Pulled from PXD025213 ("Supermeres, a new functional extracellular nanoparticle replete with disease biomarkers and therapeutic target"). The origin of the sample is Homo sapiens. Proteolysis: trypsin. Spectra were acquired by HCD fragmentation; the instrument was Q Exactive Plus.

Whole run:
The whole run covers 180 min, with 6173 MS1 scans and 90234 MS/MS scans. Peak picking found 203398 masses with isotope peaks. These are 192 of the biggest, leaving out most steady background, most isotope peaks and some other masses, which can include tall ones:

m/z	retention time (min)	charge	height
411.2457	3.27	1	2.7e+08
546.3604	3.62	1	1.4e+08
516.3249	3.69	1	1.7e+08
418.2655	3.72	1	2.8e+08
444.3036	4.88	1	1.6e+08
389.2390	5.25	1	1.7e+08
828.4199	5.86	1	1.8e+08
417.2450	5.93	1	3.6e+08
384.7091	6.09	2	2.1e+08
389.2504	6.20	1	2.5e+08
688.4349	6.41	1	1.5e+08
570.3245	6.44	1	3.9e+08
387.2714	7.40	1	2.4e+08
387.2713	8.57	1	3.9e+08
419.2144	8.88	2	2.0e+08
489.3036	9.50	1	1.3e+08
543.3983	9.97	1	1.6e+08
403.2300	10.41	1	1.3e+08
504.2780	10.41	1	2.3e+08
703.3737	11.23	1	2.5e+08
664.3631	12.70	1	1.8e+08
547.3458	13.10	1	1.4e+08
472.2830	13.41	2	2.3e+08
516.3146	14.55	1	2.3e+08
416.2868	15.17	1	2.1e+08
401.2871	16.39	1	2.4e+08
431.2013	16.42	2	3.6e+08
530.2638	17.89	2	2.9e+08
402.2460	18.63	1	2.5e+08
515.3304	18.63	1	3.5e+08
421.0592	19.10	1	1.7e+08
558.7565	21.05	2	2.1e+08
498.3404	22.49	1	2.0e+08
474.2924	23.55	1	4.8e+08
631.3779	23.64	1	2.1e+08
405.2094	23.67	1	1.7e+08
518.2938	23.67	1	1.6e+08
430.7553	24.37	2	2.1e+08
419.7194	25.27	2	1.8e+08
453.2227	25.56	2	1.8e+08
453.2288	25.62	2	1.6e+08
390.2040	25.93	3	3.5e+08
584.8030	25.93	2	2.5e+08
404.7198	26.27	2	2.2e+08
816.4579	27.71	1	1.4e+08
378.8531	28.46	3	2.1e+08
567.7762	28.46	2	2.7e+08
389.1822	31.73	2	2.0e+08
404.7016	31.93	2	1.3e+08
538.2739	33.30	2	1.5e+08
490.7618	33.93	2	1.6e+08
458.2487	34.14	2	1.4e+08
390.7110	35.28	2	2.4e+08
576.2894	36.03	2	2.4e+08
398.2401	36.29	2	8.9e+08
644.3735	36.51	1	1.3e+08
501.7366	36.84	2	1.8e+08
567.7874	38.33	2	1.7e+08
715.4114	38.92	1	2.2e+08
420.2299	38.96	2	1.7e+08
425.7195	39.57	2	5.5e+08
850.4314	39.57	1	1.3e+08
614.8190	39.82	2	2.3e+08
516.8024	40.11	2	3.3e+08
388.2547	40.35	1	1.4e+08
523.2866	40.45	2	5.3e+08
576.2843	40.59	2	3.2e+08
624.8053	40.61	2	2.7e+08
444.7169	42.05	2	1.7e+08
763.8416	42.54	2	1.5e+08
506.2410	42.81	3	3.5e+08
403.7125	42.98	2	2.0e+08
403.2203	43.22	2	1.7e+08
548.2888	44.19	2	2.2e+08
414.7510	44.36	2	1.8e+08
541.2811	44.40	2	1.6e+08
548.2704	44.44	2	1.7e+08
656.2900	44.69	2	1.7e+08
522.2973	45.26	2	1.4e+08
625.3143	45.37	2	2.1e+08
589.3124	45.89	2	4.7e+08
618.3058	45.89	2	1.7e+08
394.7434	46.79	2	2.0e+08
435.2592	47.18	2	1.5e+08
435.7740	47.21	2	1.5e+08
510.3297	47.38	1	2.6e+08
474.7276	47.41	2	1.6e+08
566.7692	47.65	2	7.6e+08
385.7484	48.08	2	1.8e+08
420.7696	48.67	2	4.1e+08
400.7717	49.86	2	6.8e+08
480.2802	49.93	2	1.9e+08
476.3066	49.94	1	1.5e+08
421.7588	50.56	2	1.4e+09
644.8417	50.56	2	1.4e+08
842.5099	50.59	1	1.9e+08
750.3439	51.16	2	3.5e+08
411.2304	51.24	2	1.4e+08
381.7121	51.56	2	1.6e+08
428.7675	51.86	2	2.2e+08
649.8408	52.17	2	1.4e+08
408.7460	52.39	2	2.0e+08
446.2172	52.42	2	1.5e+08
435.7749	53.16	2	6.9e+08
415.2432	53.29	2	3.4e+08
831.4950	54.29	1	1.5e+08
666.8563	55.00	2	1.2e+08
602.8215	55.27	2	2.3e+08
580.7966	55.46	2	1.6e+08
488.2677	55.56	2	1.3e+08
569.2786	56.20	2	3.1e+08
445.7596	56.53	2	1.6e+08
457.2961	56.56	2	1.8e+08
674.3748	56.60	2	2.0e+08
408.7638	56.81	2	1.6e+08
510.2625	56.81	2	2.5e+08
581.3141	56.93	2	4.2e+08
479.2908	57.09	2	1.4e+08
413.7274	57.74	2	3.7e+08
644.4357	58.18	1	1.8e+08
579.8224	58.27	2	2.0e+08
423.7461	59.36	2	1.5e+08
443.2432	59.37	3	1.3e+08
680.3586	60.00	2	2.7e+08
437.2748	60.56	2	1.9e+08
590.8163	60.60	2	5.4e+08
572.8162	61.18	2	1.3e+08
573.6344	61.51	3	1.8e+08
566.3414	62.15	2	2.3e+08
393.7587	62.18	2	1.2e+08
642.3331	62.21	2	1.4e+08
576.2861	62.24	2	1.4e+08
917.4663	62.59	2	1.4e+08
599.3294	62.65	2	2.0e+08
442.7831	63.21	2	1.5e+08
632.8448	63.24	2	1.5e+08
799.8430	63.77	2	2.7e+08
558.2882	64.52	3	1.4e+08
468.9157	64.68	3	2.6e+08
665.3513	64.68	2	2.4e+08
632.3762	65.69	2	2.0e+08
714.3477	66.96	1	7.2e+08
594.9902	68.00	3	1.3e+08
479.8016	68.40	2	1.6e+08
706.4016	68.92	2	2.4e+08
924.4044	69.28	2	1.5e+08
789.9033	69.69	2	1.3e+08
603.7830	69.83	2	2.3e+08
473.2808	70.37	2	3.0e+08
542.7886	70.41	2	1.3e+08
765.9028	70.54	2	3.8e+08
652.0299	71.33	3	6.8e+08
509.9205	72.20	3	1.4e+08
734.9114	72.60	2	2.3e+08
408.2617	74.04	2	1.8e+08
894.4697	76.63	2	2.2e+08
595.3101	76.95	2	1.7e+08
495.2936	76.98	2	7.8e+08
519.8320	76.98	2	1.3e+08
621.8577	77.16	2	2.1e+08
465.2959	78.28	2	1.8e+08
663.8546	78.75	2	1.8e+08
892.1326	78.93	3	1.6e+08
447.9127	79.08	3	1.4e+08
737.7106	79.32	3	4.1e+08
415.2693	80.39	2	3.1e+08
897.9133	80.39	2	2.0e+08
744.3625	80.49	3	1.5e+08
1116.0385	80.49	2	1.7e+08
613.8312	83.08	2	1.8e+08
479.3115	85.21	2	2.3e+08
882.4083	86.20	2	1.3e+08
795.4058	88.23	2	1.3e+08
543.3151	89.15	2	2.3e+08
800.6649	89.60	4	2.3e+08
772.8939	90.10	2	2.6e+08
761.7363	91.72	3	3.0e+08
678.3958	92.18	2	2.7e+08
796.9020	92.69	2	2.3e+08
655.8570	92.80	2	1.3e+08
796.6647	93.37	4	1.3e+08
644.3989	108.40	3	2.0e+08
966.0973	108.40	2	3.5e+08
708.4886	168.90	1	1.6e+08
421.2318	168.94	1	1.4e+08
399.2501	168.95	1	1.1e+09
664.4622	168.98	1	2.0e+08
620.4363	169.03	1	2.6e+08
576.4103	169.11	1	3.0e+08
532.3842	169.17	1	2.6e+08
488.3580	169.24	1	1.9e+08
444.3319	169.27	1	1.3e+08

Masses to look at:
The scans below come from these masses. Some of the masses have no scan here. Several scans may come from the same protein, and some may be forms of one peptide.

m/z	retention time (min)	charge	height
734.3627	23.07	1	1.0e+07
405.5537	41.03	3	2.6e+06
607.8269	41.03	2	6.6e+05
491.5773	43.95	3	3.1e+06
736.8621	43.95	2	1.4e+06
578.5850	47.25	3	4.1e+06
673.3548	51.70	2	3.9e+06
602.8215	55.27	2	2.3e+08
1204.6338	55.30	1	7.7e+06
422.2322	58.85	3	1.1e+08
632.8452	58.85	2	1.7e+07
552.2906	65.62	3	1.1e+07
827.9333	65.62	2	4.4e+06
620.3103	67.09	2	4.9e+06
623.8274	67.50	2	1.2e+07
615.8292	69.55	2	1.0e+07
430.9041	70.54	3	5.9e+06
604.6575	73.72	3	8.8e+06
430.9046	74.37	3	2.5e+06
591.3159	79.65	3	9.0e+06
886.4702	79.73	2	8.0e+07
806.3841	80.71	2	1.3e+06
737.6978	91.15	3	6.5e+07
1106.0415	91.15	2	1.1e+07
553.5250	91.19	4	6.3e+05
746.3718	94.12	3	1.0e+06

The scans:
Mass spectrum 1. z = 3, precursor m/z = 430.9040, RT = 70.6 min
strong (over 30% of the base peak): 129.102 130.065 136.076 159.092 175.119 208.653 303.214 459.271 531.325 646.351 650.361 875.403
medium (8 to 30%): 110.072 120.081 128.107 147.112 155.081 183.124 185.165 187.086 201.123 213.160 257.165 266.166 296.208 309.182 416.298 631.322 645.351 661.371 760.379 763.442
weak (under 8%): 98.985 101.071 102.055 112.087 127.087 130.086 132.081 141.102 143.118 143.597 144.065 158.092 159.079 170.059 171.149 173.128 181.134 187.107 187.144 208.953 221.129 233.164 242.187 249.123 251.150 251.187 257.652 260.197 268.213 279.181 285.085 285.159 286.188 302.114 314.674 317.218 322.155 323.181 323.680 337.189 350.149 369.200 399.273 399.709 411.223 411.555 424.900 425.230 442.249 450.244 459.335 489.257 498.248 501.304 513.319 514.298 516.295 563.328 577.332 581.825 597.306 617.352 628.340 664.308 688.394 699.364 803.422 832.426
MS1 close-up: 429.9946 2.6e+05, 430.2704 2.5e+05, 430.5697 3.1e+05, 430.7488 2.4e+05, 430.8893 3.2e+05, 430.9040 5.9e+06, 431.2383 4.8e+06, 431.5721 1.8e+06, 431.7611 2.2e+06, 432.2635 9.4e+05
Peak assignments: 175.119 = y(1) | 303.214 = y(2) | 416.298 = y(3) | 208.653 = y(3)^2+ | 531.325 = y(4) | 266.166 = y(4)^2+ | 646.351 = y(5) | 323.680 = y(5)^2+ | 832.426 = y(6) | 498.248 = y(7)^2+ | 183.124 = b(1) | 296.208 = b(2) | 459.271 = b(3) | 645.351 = b(4) | 323.181 = b(4)^2+ | 760.379 = b(5) | 875.403 = b(6) | 158.092 = y(1)-17 | 286.188 = y(2)-17 | 143.597 = y(2)-17^2+ | 399.273 = y(3)-17 | 513.319 = y(4)-18 | 514.298 = y(4)-17 | 257.652 = y(4)-17^2+ | 628.340 = y(5)-18 | 314.674 = y(5)-18^2+ | 279.181 = b(2)-17 | 442.249 = b(3)-17 | 268.213 = a(2) | 617.352 = a(4) | 424.900 = precursor-18^3+ | 425.230 = precursor-17^3+ | 242.187 = int(LK) | 302.114 = int(WD) | 322.155 = int(YW-28) | 350.149 = int(YW) | 112.087 = immonium R-17 | 136.076 = immonium Y | 159.092 = immonium W
Proposed peptide: (+26.02)-RLYWDDLKR - 0.85; or another sequence or form - 0.15
From: Transferrin receptor protein 1 (TFRC, P02786)

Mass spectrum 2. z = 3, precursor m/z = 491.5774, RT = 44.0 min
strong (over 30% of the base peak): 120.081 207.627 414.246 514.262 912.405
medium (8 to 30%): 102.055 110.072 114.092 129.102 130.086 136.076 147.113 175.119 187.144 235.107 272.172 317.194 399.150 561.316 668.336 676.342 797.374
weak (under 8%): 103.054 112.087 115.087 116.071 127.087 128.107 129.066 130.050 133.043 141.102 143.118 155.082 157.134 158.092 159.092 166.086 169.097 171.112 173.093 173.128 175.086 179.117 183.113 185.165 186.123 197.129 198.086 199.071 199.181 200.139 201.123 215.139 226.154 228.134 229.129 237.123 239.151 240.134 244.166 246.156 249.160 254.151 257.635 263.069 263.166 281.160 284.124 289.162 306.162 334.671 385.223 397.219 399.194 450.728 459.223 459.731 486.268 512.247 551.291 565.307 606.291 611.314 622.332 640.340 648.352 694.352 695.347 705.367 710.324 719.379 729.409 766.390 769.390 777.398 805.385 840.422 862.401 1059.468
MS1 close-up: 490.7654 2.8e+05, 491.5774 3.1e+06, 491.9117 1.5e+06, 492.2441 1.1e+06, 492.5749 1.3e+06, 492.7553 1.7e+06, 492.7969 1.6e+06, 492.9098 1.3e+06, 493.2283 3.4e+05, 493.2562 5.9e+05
Peak assignments: 175.119 = y(1) | 246.156 = y(2) | 317.194 = y(3) | 414.246 = y(4) | 207.627 = y(4)^2+ | 561.316 = y(5) | 281.160 = y(5)^2+ | 676.342 = y(6) | 805.385 = y(7) | 862.401 = y(8) | 385.223 = b(3) | 514.262 = b(4) | 257.635 = b(4)^2+ | 611.314 = b(5) | 306.162 = b(5)^2+ | 668.336 = b(6) | 334.671 = b(6)^2+ | 797.374 = b(7) | 399.194 = b(7)^2+ | 912.405 = b(8) | 1059.468 = b(9) | 158.092 = y(1)-17 | 229.129 = y(2)-17 | 397.219 = y(4)-17 | 239.151 = b(2)-17 | 120.081 = b(2)-17^2+ | 486.268 = a(4) | 640.340 = a(6) | 127.087 = int(PG-28) | 141.102 = int(PA-28) | 155.082 = int(PG) | 169.097 = int(PA) | 240.134 = int(PAA) | 284.124 = int(EPG) | 399.150 = int(PGED) | 512.247 = int(REEP) | 102.055 = immonium E | 112.087 = immonium R-17
Proposed peptide: VREEPGEDFPAAR - 0.99
From: Transferrin receptor protein 1 (TFRC, P02786)

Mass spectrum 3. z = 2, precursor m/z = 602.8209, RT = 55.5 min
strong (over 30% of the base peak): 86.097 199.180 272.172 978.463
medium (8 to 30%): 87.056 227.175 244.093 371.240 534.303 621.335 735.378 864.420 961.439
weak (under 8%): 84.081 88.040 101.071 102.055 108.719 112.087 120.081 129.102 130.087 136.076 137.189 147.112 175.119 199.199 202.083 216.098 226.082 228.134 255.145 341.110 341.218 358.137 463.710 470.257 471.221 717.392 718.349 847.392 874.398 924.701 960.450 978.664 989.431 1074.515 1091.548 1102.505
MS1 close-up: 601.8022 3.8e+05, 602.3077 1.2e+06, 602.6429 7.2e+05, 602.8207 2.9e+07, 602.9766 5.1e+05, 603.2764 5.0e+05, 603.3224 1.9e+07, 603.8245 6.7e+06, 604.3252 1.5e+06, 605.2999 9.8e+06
Peak assignments: 175.119 = y(1) | 272.172 = y(2) | 371.240 = y(3) | 534.303 = y(4) | 621.335 = y(5) | 735.378 = y(6) | 864.420 = y(7) | 978.463 = y(8) | 1091.548 = y(9) | 227.175 = b(2) | 341.218 = b(3) | 470.257 = b(4) | 255.145 = y(2)-17 | 718.349 = y(6)-17 | 847.392 = y(7)-17 | 960.450 = y(8)-18 | 961.439 = y(8)-17 | 1074.515 = y(9)-17 | 199.180 = a(2) | 202.083 = int(NS) | 216.098 = int(NE-28) | 226.082 = int(NE-18) | 228.134 = int(LN) | 244.093 = int(NE) | 358.137 = int(NEN) | 471.221 = int(LNEN) | 86.097 = immonium L/I | 87.056 = immonium N | 102.055 = immonium E | 112.087 = immonium R-17 | 136.076 = immonium Y
Proposed peptide: LLNENSYVPR - 0.99
From: Transferrin receptor protein 1 (TFRC, P02786)

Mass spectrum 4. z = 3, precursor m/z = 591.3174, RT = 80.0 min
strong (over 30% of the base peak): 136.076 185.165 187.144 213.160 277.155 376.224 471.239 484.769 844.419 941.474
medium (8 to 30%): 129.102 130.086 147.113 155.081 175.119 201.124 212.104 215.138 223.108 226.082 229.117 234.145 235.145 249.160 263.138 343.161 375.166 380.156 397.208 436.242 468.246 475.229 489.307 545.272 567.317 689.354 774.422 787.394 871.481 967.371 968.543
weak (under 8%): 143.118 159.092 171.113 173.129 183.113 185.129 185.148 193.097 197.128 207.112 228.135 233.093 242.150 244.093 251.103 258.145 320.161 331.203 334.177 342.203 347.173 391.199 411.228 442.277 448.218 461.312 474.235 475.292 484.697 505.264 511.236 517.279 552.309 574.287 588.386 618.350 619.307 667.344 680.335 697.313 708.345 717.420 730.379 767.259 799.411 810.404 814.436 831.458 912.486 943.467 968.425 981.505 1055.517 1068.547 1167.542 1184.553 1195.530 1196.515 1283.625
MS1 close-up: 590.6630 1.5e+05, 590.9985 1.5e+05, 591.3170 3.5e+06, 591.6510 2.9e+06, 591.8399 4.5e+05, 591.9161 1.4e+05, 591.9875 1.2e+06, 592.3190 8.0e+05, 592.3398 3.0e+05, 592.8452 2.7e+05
Peak assignments: 147.113 = y(1) | 234.145 = y(2) | 397.208 = y(3) | 468.246 = y(4) | 567.317 = y(5) | 730.379 = y(6) | 787.394 = y(7) | 844.419 = y(8) | 941.474 = y(9) | 471.239 = y(9)^2+ | 1055.517 = y(10) | 1184.553 = y(11) | 1283.625 = y(12) | 213.160 = b(2) | 376.224 = b(3) | 489.307 = b(4) | 717.420 = b(6) | 831.458 = b(7) | 129.102 = y(1)-18 | 130.086 = y(1)-17 | 1167.542 = y(11)-17 | 814.436 = b(7)-17 | 185.165 = a(2) | 461.312 = a(4) | 143.118 = int(VA-28) | 155.081 = int(PG) | 171.113 = int(VA) | 201.124 = int(VE-28) | 212.104 = int(NP) | 223.108 = int(YS-28) | 226.082 = int(EN-18) | 229.117 = int(VE) | 233.093 = int(YS-18) | 235.145 = int(VY-28) | 244.093 = int(EN) | 249.160 = int(YL-28) | 251.103 = int(YS) | 263.138 = int(VY) | 277.155 = int(YL) | 320.161 = int(GYV) | 334.177 = int(YVA) | 342.203 = int(LVE) | 343.161 = int(VEN) | 375.166 = int(PGGY) | 391.199 = int(GYVA) | 474.235 = int(PGGYV) | 475.292 = int(VYLV) | 505.264 = int(YLVE) | 545.272 = int(PGGYVA) | 136.076 = immonium Y
Proposed peptide: LVYLVENPGGYVAYSK - 0.99
From: Transferrin receptor protein 1 (TFRC, P02786)

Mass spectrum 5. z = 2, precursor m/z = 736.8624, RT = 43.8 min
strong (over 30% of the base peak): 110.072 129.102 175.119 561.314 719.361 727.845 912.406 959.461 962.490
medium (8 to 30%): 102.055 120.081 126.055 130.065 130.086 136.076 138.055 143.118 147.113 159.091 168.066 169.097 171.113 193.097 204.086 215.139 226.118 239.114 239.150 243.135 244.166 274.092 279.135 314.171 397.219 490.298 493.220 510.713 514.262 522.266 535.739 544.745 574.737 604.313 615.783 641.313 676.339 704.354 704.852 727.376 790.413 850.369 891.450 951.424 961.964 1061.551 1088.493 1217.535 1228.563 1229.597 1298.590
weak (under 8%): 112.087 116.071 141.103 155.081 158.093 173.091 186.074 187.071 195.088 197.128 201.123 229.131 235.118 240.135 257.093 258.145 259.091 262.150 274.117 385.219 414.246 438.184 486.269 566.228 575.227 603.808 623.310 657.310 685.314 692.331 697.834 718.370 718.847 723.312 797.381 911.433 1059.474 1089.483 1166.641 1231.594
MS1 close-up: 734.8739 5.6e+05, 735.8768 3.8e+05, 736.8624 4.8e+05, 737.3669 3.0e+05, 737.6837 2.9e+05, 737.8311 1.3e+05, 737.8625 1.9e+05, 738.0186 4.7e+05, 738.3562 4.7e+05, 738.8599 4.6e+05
The same neutral mass as scan 2, at another charge and at about the same time. Recurring here: scan 2's b(4), b(7), b(8), b(9), y(1), y(4), y(5) and y(6).
Peak assignments: 175.119 = y(1) | 414.246 = y(4) | 561.314 = y(5) | 676.339 = y(6) | 959.461 = y(9) | 1088.493 = y(10) | 544.745 = y(10)^2+ | 1217.535 = y(11) | 385.219 = b(3) | 514.262 = b(4) | 797.381 = b(7) | 912.406 = b(8) | 1059.474 = b(9) | 1298.590 = b(12) | 158.093 = y(1)-17 | 229.131 = y(2)-17 | 397.219 = y(4)-17 | 239.150 = b(2)-17 | 486.269 = a(4) | 727.845 = precursor-18^2+ | 240.135 = int(PAA) | 102.055 = immonium E | 112.087 = immonium R-17 | 120.081 = immonium F
Proposed peptide: VREEPGEDFPAAR - 0.99
From: Transferrin receptor protein 1 (TFRC, P02786)

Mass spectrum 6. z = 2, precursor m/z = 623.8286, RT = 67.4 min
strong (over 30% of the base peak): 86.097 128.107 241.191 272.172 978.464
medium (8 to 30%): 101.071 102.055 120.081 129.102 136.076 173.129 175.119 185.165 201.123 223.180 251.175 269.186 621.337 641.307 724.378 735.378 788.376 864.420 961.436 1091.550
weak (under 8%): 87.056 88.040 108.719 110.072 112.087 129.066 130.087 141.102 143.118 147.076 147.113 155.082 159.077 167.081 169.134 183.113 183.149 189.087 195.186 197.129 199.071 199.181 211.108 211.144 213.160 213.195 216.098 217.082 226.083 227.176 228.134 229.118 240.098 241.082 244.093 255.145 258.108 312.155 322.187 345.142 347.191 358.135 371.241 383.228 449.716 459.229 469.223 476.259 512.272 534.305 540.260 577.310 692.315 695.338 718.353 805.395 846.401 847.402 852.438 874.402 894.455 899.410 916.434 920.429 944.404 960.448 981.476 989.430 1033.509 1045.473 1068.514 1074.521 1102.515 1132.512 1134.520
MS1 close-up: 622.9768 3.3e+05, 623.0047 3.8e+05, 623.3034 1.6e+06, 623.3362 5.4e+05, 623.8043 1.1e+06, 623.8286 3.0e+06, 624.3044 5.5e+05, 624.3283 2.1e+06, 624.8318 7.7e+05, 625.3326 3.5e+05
Compared with scan 3, the neutral mass is about 42.02 Da heavier. The peaks in common include that scan's y(2), y(3), y(4), y(5), y(6), y(7), y(8) and y(9). Moved by the same mass: that scan's b(2) to 269.186, b(3) to 383.228, b(4) to 512.272.
Peak assignments: 175.119 = y(1) | 272.172 = y(2) | 371.241 = y(3) | 534.305 = y(4) | 621.337 = y(5) | 735.378 = y(6) | 864.420 = y(7) | 978.464 = y(8) | 1091.550 = y(9) | 269.186 = b(2) | 383.228 = b(3) | 512.272 = b(4) | 255.145 = y(2)-17 | 718.353 = y(6)-17 | 847.402 = y(7)-17 | 960.448 = y(8)-18 | 961.436 = y(8)-17 | 1074.521 = y(9)-17 | 251.175 = b(2)-18 | 695.338 = b(6)-18 | 128.107 = a(1) | 241.191 = a(2) | 169.134 = int(VP-28) | 197.129 = int(VP) | 216.098 = int(NE-28) | 226.083 = int(NE-18) | 228.134 = int(LN) | 244.093 = int(NE) | 358.135 = int(NEN) | 86.097 = immonium L/I | 87.056 = immonium N | 102.055 = immonium E | 112.087 = immonium R-17 | 136.076 = immonium Y
Proposed peptide: (+42.01)-LLNENSYVPR - 0.80; or another sequence or form - 0.20
From: Transferrin receptor protein 1 (TFRC, P02786), if the peptide is right

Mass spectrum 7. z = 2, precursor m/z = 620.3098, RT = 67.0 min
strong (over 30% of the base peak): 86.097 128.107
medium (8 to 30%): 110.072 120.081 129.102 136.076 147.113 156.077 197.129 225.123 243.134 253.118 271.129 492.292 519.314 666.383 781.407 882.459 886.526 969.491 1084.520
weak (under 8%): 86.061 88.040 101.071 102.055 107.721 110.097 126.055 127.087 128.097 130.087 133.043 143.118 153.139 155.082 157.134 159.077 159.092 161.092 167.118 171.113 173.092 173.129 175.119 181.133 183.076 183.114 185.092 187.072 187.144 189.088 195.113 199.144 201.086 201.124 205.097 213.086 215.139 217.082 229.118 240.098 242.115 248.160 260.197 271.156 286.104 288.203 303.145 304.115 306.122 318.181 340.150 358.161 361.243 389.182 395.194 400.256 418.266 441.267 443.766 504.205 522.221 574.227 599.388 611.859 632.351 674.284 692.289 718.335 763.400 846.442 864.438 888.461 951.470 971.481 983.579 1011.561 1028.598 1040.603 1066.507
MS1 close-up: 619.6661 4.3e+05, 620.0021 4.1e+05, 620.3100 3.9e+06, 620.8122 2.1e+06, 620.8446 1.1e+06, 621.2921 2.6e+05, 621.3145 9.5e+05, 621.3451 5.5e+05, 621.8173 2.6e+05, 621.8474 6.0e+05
Peak assignments: 147.113 = y(1) | 260.197 = y(2) | 361.243 = y(3) | 418.266 = y(4) | 519.314 = y(5) | 666.383 = y(6) | 781.407 = y(7) | 882.459 = y(8) | 969.491 = y(9) | 1084.520 = y(10) | 271.129 = b(2) | 358.161 = b(3) | 129.102 = y(1)-18 | 130.087 = y(1)-17 | 400.256 = y(4)-18 | 763.400 = y(7)-18 | 951.470 = y(9)-18 | 1066.507 = y(10)-18 | 253.118 = b(2)-18 | 340.150 = b(3)-18 | 128.107 = a(1) | 243.134 = a(2) | 159.077 = int(TG) | 161.092 = int(ST-28) | 187.144 = int(TI-28) | 189.088 = int(ST) | 197.129 = int(TI-18) | 215.139 = int(TI) | 217.082 = int(TD) | 286.104 = int(DST-18) | 304.115 = int(DST) | 86.097 = immonium L/I | 88.040 = immonium D | 120.081 = immonium F
Proposed peptide: (+42.01)-LDSTDFTGTIK - 0.75; or another sequence or form - 0.25
From: Transferrin receptor protein 1 (TFRC, P02786), if the peptide is right

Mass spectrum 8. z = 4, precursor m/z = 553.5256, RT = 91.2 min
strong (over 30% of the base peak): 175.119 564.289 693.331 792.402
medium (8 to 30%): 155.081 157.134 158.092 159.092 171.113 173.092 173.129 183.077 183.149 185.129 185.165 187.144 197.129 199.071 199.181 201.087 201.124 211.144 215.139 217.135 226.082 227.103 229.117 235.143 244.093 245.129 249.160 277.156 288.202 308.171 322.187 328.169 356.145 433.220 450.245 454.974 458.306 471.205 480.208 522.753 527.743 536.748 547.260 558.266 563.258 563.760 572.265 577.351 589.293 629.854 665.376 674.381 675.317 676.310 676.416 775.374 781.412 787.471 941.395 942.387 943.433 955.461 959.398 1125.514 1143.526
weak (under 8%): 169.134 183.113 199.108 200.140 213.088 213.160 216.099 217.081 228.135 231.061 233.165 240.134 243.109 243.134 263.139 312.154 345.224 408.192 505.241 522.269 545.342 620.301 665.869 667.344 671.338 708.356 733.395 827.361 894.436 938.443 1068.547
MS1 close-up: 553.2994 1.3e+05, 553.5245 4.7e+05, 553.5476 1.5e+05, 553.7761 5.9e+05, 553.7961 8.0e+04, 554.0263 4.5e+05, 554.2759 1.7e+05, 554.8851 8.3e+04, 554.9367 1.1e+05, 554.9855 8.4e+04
Peak assignments: 175.119 = y(1) | 322.187 = y(2) | 450.245 = y(3) | 564.289 = y(4) | 693.331 = y(5) | 792.402 = y(6) | 955.461 = y(7) | 1068.547 = y(8) | 201.087 = b(2) | 959.398 = b(9) | 480.208 = b(9)^2+ | 536.748 = b(10)^2+ | 1143.526 = b(11) | 572.265 = b(11)^2+ | 158.092 = y(1)-17 | 433.220 = y(3)-17 | 547.260 = y(4)-17 | 675.317 = y(5)-18 | 676.310 = y(5)-17 | 775.374 = y(6)-17 | 938.443 = y(7)-17 | 183.077 = b(2)-18 | 941.395 = b(9)-18 | 942.387 = b(9)-17 | 471.205 = b(9)-18^2+ | 527.743 = b(10)-18^2+ | 1125.514 = b(11)-18 | 563.258 = b(11)-18^2+ | 563.760 = b(11)-17^2+ | 620.301 = b(12)-17^2+ | 173.092 = a(2) | 157.134 = int(LA-28) | 185.129 = int(LA) | 200.140 = int(NL-28) | 201.124 = int(VE-28) | 216.099 = int(SQ) | 226.082 = int(EN-18) | 228.135 = int(NL) | 229.117 = int(VE) | 235.143 = int(YV-28) | 243.109 = int(NQ) | 244.093 = int(EN) | 249.160 = int(LY-28) | 263.139 = int(YV) | 277.156 = int(LY)
Proposed peptide: EAGSQKDENLALYVENQFR - 0.99
From: Transferrin receptor protein 1 (TFRC, P02786)

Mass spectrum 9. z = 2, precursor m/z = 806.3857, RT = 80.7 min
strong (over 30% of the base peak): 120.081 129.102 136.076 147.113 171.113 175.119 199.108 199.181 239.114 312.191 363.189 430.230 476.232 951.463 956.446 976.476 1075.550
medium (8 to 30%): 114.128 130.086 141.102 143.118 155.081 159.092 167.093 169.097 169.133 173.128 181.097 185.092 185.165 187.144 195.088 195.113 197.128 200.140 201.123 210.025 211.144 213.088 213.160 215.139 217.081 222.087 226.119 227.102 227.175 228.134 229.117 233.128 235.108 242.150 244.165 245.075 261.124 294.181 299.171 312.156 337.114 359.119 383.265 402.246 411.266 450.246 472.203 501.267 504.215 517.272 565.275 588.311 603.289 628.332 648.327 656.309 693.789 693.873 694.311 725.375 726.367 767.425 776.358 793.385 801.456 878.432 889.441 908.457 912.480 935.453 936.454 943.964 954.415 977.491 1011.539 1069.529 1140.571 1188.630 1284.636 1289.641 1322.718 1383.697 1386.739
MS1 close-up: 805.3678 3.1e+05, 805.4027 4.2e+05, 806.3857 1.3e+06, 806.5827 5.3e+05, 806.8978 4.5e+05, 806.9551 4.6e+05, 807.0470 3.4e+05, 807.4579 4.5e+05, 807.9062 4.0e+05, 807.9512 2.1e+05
Peak assignments: 175.119 = y(1) | 450.246 = y(3) | 565.275 = y(4) | 694.311 = y(5) | 793.385 = y(6) | 956.446 = y(7) | 1069.529 = y(8) | 1140.571 = y(9) | 245.075 = b(2) | 359.119 = b(3) | 472.203 = b(4) | 776.358 = y(6)-17 | 217.081 = a(2) | 299.171 = int(NLA) | 120.081 = immonium F | 136.076 = immonium Y
Proposed peptide: DENLALYVEN(+0.98)QFR - 0.98
From: Transferrin receptor protein 1 (TFRC, P02786)

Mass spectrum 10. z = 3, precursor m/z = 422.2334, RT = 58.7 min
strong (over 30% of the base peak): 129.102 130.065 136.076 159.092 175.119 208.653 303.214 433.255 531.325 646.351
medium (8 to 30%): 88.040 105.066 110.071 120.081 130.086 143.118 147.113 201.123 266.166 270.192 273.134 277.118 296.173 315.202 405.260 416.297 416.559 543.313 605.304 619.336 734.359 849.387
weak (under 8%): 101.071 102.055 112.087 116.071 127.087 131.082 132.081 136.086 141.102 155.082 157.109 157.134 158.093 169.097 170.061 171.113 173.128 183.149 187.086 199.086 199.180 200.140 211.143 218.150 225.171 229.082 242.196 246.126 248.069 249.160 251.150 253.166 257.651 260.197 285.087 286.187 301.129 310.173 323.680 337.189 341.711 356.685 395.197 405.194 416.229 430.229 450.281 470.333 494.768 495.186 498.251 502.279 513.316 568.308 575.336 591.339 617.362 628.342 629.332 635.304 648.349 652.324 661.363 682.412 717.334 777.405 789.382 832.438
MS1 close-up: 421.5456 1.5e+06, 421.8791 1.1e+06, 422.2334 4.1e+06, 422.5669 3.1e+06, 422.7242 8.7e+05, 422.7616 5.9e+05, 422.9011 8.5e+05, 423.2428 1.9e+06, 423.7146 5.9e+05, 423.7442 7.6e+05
Compared with scan 1, this peptide measures about 26.01 Da lighter. Recurring here: that scan's y(3), y(3)^2+, y(4), y(4)^2+, y(5), y(5)^2+, y(6) and y(7)^2+. Shifted by that mass, divided by the ion's charge: that scan's b(2) to 270.192, b(3) to 433.255, b(4) to 619.336, b(4)^2+ to 310.173, b(5) to 734.359.
Peak assignments: 175.119 = y(1) | 303.214 = y(2) | 416.297 = y(3) | 208.653 = y(3)^2+ | 531.325 = y(4) | 266.166 = y(4)^2+ | 646.351 = y(5) | 323.680 = y(5)^2+ | 832.438 = y(6) | 498.251 = y(7)^2+ | 270.192 = b(2) | 433.255 = b(3) | 619.336 = b(4) | 310.173 = b(4)^2+ | 734.359 = b(5) | 849.387 = b(6) | 157.109 = y(1)-18 | 158.093 = y(1)-17 | 286.187 = y(2)-17 | 200.140 = y(3)-17^2+ | 513.316 = y(4)-18 | 257.651 = y(4)-17^2+ | 628.342 = y(5)-18 | 253.166 = b(2)-17 | 127.087 = b(2)-17^2+ | 717.334 = b(5)-17 | 242.196 = a(2) | 405.260 = a(3) | 591.339 = a(4) | 416.229 = precursor-18^3+ | 416.559 = precursor-17^3+ | 88.040 = immonium D | 112.087 = immonium R-17 | 136.076 = immonium Y | 159.092 = immonium W
Proposed peptide: RLYWDDLKR - 0.99
From: Transferrin receptor protein 1 (TFRC, P02786)

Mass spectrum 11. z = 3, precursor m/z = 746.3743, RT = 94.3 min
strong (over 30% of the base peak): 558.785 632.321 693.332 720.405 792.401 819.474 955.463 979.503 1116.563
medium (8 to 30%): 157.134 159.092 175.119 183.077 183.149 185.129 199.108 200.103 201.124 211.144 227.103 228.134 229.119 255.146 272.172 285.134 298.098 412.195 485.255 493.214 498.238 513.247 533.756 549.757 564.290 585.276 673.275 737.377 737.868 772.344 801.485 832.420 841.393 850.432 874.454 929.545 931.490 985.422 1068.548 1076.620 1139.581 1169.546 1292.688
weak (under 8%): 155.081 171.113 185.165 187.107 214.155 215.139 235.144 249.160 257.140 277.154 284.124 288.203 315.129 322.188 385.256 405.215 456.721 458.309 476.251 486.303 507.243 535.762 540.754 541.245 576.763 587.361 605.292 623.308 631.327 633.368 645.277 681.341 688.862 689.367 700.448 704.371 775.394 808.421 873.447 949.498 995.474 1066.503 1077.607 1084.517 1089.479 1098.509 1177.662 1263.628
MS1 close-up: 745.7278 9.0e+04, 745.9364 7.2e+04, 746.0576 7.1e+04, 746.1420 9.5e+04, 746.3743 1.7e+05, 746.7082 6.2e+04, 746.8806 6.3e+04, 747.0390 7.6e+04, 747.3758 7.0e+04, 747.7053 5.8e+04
Compared with scan 8, this peptide measures about 26.03 Da heavier. Shared peaks include scan 8's y(1), y(2), y(4), y(5), y(6), y(7) and y(8). Moved by the same mass, divided by the ion's charge: that scan's b(9) to 985.422, b(9)^2+ to 493.214, b(10)^2+ to 549.757, b(11) to 1169.546, b(11)^2+ to 585.276.
Peak assignments: 175.119 = y(1) | 322.188 = y(2) | 564.290 = y(4) | 693.332 = y(5) | 792.401 = y(6) | 955.463 = y(7) | 1068.548 = y(8) | 1139.581 = y(9) | 227.103 = b(2) | 284.124 = b(3) | 985.422 = b(9) | 493.214 = b(9)^2+ | 1098.509 = b(10) | 549.757 = b(10)^2+ | 1169.546 = b(11) | 585.276 = b(11)^2+ | 540.754 = b(10)-18^2+ | 541.245 = b(10)-17^2+ | 576.763 = b(11)-17^2+ | 199.108 = a(2)
Proposed peptide: (+26.02)-EAGSQKDENLALYVENQFR - 0.80; or another sequence or form - 0.20
From: Transferrin receptor protein 1 (TFRC, P02786), if the peptide is right

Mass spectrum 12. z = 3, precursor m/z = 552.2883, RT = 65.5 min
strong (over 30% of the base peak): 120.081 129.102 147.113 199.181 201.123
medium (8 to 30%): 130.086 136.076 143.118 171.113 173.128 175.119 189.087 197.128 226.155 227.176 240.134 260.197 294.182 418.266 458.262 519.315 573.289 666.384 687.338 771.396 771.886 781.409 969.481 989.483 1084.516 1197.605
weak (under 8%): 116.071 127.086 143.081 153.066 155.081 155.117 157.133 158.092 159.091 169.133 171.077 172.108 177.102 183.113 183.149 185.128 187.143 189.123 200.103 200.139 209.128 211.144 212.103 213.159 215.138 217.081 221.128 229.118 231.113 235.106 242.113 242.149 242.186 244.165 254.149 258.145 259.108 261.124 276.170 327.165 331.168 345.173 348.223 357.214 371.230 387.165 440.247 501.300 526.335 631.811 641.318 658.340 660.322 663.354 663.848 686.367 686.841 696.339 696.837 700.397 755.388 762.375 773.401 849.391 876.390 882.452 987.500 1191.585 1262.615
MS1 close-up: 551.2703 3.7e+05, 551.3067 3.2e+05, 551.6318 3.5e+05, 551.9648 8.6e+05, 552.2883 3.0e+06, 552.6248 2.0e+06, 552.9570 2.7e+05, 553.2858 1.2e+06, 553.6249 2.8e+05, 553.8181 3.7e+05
Peak assignments: 147.113 = y(1) | 260.197 = y(2) | 418.266 = y(4) | 519.315 = y(5) | 666.384 = y(6) | 781.409 = y(7) | 882.452 = y(8) | 969.481 = y(9) | 1084.516 = y(10) | 1197.605 = y(11) | 663.354 = y(12)^2+ | 771.396 = y(14)^2+ | 201.123 = b(2) | 458.262 = b(4) | 686.367 = b(6) | 773.401 = b(7) | 989.483 = b(9) | 129.102 = y(1)-18 | 130.086 = y(1)-17 | 242.186 = y(2)-18 | 501.300 = y(5)-18 | 762.375 = y(14)-18^2+ | 183.113 = b(2)-18 | 440.247 = b(4)-18 | 755.388 = b(7)-18 | 173.128 = a(2) | 171.077 = int(ST-18) | 187.143 = int(TI-28) | 189.087 = int(ST) | 197.128 = int(TI-18) | 215.138 = int(TI) | 217.081 = int(SE) | 229.118 = int(LD) | 240.134 = int(EK-18) | 258.145 = int(EK) | 357.214 = int(KLD) | 371.230 = int(EKL) | 120.081 = immonium F
Proposed peptide: LSEKLDSTDFTGTIK - 0.99
From: Transferrin receptor protein 1 (TFRC, P02786)

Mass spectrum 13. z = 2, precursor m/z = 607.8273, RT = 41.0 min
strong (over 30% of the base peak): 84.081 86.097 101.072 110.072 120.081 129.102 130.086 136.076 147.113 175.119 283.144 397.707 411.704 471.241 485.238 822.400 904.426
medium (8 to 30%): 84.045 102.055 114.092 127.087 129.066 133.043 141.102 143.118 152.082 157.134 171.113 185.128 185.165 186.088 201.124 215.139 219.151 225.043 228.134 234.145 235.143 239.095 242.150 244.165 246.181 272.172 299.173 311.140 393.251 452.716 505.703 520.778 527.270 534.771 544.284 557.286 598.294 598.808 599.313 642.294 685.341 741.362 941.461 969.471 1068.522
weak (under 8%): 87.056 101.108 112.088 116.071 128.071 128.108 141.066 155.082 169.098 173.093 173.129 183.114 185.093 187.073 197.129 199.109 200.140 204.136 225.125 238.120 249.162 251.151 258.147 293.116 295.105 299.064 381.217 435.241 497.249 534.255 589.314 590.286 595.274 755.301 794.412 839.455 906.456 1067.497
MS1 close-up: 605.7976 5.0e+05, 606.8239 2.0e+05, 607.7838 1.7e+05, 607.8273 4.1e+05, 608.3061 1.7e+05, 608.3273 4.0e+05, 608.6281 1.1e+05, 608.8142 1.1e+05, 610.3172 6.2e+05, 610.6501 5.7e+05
Peak assignments: 147.113 = y(1) | 246.181 = y(2) | 393.251 = y(3) | 557.286 = b(4) | 685.341 = b(5) | 822.400 = b(6) | 411.704 = b(6)^2+ | 969.471 = b(7) | 485.238 = b(7)^2+ | 534.771 = b(8)^2+ | 129.102 = y(1)-18 | 130.086 = y(1)-17 | 599.313 = precursor-17^2+ | 84.045 = immonium Q-17 | 84.081 = immonium K-17 | 101.072 = immonium Q | 101.108 = immonium K | 110.072 = immonium H | 112.088 = immonium R-17 | 120.081 = immonium F
Proposed peptide: VWRDQHFVK - 0.95
From: Transferrin receptor protein 1 (TFRC, P02786)

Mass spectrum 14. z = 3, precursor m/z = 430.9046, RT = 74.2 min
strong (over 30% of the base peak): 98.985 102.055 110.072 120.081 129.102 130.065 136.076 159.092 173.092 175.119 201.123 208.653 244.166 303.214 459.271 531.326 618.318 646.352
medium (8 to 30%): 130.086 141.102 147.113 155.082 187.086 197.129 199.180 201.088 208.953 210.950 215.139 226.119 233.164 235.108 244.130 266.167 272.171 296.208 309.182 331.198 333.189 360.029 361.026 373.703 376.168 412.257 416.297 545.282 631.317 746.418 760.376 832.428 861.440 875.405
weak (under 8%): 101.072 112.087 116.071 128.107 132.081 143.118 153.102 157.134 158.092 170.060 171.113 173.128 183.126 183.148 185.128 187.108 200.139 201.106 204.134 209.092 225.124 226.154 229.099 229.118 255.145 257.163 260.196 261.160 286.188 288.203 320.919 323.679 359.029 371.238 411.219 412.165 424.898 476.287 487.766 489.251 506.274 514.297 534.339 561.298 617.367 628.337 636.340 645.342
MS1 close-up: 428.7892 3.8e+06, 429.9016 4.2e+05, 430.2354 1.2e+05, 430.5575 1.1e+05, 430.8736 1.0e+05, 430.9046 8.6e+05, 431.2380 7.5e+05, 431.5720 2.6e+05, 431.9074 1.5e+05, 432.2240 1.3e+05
Same precursor as scan 1, but 4 min later. The peaks in common include scan 1's y(2), y(3), y(3)^2+, y(4), y(4)^2+, y(5), y(5)^2+ and y(6).
Peak assignments: 175.119 = y(1) | 303.214 = y(2) | 416.297 = y(3) | 208.653 = y(3)^2+ | 531.326 = y(4) | 266.167 = y(4)^2+ | 646.352 = y(5) | 323.679 = y(5)^2+ | 832.428 = y(6) | 183.126 = b(1) | 296.208 = b(2) | 459.271 = b(3) | 760.376 = b(5) | 875.405 = b(6) | 158.092 = y(1)-17 | 286.188 = y(2)-17 | 200.139 = y(3)-17^2+ | 514.297 = y(4)-17 | 257.163 = y(4)-18^2+ | 628.337 = y(5)-18 | 424.898 = precursor-18^3+ | 112.087 = immonium R-17 | 136.076 = immonium Y | 159.092 = immonium W
Proposed peptide: (+26.02)-RLYWDDLKR - 0.80; or another sequence or form - 0.20
From: Transferrin receptor protein 1 (TFRC, P02786), if the peptide is right

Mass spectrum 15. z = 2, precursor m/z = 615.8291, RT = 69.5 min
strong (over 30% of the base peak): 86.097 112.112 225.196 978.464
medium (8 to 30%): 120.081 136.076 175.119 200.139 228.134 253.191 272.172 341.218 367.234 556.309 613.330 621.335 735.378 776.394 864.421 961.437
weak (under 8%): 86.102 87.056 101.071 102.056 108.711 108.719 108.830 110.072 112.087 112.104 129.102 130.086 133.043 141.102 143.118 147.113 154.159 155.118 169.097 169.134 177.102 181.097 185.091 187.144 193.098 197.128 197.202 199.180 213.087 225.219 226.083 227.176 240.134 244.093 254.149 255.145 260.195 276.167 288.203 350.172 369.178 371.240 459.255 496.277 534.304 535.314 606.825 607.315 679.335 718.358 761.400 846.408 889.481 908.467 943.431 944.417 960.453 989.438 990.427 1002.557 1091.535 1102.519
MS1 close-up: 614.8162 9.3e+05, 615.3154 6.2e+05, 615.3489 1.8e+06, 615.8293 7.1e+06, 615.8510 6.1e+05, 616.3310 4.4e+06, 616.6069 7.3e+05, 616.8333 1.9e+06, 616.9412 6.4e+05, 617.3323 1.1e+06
Relative to scan 3, this peptide measures about 26.02 Da heavier. Recurring here: that scan's y(1), y(2), y(3), y(4), y(5), y(6), y(7) and y(8). Moved by the same mass: that scan's b(2) to 253.191, b(3) to 367.234, b(4) to 496.277.
Peak assignments: 175.119 = y(1) | 272.172 = y(2) | 371.240 = y(3) | 534.304 = y(4) | 621.335 = y(5) | 735.378 = y(6) | 864.421 = y(7) | 978.464 = y(8) | 253.191 = b(2) | 367.234 = b(3) | 496.277 = b(4) | 255.145 = y(2)-17 | 718.358 = y(6)-17 | 846.408 = y(7)-18 | 960.453 = y(8)-18 | 961.437 = y(8)-17 | 679.335 = b(6)-18 | 112.112 = a(1) | 225.196 = a(2) | 606.825 = precursor-18^2+ | 607.315 = precursor-17^2+ | 169.134 = int(VP-28) | 197.128 = int(VP) | 200.139 = int(LN-28) | 226.083 = int(NE-18) | 228.134 = int(LN) | 244.093 = int(NE) | 350.172 = int(SYV) | 86.097 = immonium L/I | 87.056 = immonium N | 102.056 = immonium E | 112.087 = immonium R-17 | 136.076 = immonium Y
Proposed peptide: (+26.02)-LLNENSYVPR - 0.80; or another sequence or form - 0.20
From: Transferrin receptor protein 1 (TFRC, P02786), if the peptide is right

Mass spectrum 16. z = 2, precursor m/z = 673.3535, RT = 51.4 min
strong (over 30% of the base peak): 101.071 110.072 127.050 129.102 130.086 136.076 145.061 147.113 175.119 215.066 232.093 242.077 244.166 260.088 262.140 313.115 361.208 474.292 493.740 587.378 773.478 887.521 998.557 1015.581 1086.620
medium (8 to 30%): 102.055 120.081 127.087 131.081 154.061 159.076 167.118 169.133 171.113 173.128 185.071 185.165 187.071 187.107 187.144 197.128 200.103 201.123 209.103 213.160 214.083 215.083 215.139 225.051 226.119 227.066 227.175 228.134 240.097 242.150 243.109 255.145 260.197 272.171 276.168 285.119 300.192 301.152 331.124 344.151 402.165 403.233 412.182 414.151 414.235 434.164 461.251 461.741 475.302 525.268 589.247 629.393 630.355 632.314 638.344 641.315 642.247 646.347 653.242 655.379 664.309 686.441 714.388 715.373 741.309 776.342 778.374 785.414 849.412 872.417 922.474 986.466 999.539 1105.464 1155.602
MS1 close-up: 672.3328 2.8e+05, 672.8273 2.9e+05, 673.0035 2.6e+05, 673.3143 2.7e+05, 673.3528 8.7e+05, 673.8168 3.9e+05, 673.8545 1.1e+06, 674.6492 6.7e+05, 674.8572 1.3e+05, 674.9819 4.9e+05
Peak assignments: 147.113 = y(1) | 262.140 = y(2) | 361.208 = y(3) | 474.292 = y(4) | 587.378 = y(5) | 686.441 = y(6) | 773.478 = y(7) | 887.521 = y(8) | 1015.581 = y(9) | 1086.620 = y(10) | 260.088 = b(2) | 331.124 = b(3) | 872.417 = b(8) | 129.102 = y(1)-18 | 130.086 = y(1)-17 | 998.557 = y(9)-17 | 242.077 = b(2)-18 | 313.115 = b(3)-18 | 642.247 = b(6)-18 | 741.309 = b(7)-18 | 145.061 = a(1) | 232.093 = a(2) | 300.192 = int(SVI) | 301.152 = int(NSV) | 414.235 = int(NSVI) | 101.071 = immonium Q
Proposed peptide: (+57.02)-DSAQNSVIIVDK - 0.65; or D(+57.02)SAQNSVIIVDK - 0.10; or another sequence or form - 0.25
Same sequence; the site is what is uncertain.
From: Transferrin receptor protein 1 (TFRC, P02786), if the peptide is right

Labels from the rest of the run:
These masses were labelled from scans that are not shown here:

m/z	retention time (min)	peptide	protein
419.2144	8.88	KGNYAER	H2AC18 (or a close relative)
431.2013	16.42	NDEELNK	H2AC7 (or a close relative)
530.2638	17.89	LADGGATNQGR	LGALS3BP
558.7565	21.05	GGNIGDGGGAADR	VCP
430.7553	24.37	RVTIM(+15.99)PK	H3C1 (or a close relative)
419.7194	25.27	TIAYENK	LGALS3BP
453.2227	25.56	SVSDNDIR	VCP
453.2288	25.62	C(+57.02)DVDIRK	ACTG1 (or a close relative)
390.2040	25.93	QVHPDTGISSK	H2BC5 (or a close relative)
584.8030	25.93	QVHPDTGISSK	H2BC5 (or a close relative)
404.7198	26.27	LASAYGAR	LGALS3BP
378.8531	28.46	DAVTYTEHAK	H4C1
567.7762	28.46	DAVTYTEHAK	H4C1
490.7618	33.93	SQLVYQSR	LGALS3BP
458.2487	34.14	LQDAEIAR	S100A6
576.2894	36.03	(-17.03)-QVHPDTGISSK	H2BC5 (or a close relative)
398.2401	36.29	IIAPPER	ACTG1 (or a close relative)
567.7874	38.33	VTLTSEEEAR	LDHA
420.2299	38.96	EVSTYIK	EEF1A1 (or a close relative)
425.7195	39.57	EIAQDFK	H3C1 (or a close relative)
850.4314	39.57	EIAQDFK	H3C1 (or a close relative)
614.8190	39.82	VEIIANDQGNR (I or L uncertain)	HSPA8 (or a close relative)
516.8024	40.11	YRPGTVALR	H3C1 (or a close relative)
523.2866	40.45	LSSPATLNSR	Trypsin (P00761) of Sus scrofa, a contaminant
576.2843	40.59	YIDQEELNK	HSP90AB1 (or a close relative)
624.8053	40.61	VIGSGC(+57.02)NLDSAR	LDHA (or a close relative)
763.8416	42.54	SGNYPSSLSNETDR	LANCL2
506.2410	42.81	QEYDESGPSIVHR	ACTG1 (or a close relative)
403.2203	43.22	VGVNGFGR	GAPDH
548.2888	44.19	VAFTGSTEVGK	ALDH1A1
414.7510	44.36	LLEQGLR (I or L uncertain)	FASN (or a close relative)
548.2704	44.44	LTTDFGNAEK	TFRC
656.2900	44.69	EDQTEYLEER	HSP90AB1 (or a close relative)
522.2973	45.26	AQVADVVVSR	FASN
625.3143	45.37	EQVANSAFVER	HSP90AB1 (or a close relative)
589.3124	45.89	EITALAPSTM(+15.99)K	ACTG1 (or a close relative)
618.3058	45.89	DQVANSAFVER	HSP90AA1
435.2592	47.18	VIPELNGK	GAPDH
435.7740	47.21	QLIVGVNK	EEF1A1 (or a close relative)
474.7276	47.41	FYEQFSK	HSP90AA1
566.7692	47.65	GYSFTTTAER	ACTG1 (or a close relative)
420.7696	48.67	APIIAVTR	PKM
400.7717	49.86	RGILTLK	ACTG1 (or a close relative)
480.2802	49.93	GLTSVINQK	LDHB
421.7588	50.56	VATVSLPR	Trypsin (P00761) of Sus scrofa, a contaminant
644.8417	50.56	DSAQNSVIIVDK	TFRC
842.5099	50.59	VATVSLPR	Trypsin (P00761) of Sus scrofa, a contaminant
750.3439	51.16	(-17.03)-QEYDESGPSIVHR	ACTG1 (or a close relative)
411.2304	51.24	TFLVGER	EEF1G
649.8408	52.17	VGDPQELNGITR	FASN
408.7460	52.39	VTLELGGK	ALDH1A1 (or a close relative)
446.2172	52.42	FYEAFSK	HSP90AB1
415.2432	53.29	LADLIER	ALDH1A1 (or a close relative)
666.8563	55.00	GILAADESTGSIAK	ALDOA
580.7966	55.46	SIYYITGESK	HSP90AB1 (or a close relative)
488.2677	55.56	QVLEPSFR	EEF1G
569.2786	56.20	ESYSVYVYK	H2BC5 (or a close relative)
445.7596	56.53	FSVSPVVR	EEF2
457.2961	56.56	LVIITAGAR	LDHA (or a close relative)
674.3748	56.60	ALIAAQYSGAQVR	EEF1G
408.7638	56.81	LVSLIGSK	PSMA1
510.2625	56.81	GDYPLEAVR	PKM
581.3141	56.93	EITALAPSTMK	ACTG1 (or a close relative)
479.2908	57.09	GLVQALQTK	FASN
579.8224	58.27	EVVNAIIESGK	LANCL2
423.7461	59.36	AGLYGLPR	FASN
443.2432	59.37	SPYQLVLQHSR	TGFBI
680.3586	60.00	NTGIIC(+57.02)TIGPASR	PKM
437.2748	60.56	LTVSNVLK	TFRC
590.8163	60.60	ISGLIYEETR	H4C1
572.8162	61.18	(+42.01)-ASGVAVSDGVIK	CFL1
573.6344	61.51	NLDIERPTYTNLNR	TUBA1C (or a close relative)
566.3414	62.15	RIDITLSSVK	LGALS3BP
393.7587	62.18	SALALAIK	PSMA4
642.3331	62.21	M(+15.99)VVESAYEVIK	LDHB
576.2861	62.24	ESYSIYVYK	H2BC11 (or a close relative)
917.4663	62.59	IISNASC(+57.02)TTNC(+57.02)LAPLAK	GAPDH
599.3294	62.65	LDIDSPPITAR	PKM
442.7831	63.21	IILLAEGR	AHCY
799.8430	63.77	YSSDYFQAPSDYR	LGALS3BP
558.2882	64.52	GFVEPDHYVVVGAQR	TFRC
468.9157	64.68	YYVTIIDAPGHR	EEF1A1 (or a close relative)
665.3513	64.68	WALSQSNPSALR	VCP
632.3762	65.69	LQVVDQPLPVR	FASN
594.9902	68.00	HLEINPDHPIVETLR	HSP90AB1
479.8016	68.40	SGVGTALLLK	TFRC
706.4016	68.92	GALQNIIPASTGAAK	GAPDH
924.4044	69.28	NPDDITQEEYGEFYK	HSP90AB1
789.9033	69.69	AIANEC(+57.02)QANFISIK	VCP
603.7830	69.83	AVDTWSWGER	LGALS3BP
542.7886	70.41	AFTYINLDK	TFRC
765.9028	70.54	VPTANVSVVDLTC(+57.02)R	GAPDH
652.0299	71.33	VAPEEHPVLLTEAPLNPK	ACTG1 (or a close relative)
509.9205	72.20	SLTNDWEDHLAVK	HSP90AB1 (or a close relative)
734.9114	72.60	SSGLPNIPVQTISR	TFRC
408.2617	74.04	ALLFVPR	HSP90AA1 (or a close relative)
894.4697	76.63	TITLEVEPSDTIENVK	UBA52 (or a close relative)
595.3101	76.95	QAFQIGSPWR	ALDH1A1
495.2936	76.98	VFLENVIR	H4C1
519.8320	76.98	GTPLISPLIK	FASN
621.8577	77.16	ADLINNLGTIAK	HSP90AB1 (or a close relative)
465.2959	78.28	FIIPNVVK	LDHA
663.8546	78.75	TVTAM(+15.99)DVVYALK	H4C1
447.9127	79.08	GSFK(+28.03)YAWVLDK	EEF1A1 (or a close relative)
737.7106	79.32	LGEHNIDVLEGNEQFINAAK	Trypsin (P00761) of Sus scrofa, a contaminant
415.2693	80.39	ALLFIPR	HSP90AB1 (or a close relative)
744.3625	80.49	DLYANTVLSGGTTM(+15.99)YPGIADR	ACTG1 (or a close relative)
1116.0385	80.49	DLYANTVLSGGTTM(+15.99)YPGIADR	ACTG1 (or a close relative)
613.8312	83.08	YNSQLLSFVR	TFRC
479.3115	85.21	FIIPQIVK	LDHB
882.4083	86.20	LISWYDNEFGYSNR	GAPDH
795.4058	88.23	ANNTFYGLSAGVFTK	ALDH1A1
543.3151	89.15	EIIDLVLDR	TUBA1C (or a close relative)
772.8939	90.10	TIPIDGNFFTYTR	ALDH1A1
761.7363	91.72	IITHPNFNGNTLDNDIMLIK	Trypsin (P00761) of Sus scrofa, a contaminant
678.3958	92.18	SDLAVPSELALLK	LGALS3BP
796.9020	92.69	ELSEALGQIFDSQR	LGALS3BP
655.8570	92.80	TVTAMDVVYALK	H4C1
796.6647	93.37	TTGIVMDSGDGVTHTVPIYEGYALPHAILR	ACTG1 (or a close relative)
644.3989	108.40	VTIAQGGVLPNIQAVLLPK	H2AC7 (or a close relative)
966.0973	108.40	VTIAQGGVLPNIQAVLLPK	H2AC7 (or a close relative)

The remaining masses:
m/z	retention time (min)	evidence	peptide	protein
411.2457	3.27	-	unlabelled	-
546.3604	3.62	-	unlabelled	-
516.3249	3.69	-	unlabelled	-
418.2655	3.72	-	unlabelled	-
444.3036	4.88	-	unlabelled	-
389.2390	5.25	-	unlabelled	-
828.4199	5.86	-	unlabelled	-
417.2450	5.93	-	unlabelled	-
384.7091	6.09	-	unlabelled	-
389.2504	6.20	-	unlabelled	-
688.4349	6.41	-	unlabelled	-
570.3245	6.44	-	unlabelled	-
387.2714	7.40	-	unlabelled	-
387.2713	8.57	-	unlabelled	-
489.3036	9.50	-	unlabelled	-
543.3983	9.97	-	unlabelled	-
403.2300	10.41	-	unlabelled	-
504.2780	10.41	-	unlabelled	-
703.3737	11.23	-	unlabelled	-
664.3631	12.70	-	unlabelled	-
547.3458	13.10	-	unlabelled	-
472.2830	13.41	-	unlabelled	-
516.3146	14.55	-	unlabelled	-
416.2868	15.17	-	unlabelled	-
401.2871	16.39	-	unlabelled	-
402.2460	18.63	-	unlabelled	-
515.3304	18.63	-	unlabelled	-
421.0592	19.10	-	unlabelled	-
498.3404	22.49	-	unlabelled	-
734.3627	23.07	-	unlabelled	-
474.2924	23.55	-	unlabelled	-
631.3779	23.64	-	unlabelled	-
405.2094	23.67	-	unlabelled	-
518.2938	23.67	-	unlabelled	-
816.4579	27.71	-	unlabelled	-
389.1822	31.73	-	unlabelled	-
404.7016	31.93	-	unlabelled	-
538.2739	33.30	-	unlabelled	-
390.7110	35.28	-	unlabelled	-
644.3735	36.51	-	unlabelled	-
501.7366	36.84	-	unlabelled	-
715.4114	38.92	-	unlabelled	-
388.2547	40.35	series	likely an ethoxylated polymer, one of a series with steps of C2H4O	-
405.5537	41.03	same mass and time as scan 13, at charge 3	VWRDQHFVK	TFRC
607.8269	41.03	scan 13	VWRDQHFVK	TFRC
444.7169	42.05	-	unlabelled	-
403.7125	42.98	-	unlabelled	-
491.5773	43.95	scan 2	VREEPGEDFPAAR	TFRC
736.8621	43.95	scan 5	VREEPGEDFPAAR	TFRC
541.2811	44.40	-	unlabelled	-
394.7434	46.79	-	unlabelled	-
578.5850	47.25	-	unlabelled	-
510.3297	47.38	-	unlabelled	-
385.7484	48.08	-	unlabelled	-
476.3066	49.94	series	likely an ethoxylated polymer, one of a series with steps of C2H4O	-
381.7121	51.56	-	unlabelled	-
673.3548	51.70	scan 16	(+57.02)-DSAQNSVIIVDK (uncertain)	TFRC, if the peptide is right
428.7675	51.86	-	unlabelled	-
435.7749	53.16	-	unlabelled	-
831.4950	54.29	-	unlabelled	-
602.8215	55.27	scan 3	LLNENSYVPR	TFRC
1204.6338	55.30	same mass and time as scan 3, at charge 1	LLNENSYVPR	TFRC
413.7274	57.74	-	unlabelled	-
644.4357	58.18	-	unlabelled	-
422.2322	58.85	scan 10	RLYWDDLKR	TFRC
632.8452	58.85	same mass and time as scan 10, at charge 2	RLYWDDLKR	TFRC
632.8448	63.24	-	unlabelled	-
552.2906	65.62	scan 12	LSEKLDSTDFTGTIK	TFRC
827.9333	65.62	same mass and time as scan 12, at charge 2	LSEKLDSTDFTGTIK	TFRC
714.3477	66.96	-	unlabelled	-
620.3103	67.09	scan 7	(+42.01)-LDSTDFTGTIK (uncertain)	TFRC, if the peptide is right
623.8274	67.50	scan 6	(+42.01)-LLNENSYVPR (uncertain)	TFRC, if the peptide is right
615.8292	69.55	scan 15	(+26.02)-LLNENSYVPR (uncertain)	TFRC, if the peptide is right
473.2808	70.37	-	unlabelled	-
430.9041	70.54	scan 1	(+26.02)-RLYWDDLKR	TFRC
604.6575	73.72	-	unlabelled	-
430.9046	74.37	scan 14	(+26.02)-RLYWDDLKR (uncertain)	TFRC, if the peptide is right
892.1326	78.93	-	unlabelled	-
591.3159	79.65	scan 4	LVYLVENPGGYVAYSK	TFRC
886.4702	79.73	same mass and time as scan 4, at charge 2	LVYLVENPGGYVAYSK	TFRC
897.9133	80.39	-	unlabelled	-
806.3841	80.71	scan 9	DENLALYVEN(+0.98)QFR	TFRC
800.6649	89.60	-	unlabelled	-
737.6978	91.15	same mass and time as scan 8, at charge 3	EAGSQKDENLALYVENQFR	TFRC
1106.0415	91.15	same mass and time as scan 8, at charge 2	EAGSQKDENLALYVENQFR	TFRC
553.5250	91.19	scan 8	EAGSQKDENLALYVENQFR	TFRC
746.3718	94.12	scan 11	(+26.02)-EAGSQKDENLALYVENQFR (uncertain)	TFRC, if the peptide is right
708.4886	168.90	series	likely an ethoxylated polymer, one of a series with steps of C2H4O	-
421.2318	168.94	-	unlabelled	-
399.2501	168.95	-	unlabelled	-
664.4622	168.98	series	likely an ethoxylated polymer, one of a series with steps of C2H4O	-
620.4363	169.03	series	likely an ethoxylated polymer, one of a series with steps of C2H4O	-
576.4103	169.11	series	likely an ethoxylated polymer, one of a series with steps of C2H4O	-
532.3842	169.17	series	likely an ethoxylated polymer, one of a series with steps of C2H4O	-
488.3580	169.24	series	likely an ethoxylated polymer, one of a series with steps of C2H4O	-
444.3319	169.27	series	likely an ethoxylated polymer, one of a series with steps of C2H4O	-

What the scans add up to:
- Scans 1, 2, 3, 4, 5, 8, 9, 10, 12 and 13: 8 peptides of Transferrin receptor protein 1 (TFRC, P02786). These scans cover residues 108-129, 131-174, 181-189 and 209-224 of its 760 residues. Scans 6, 7, 11, 14, 15 and 16 may belong here too.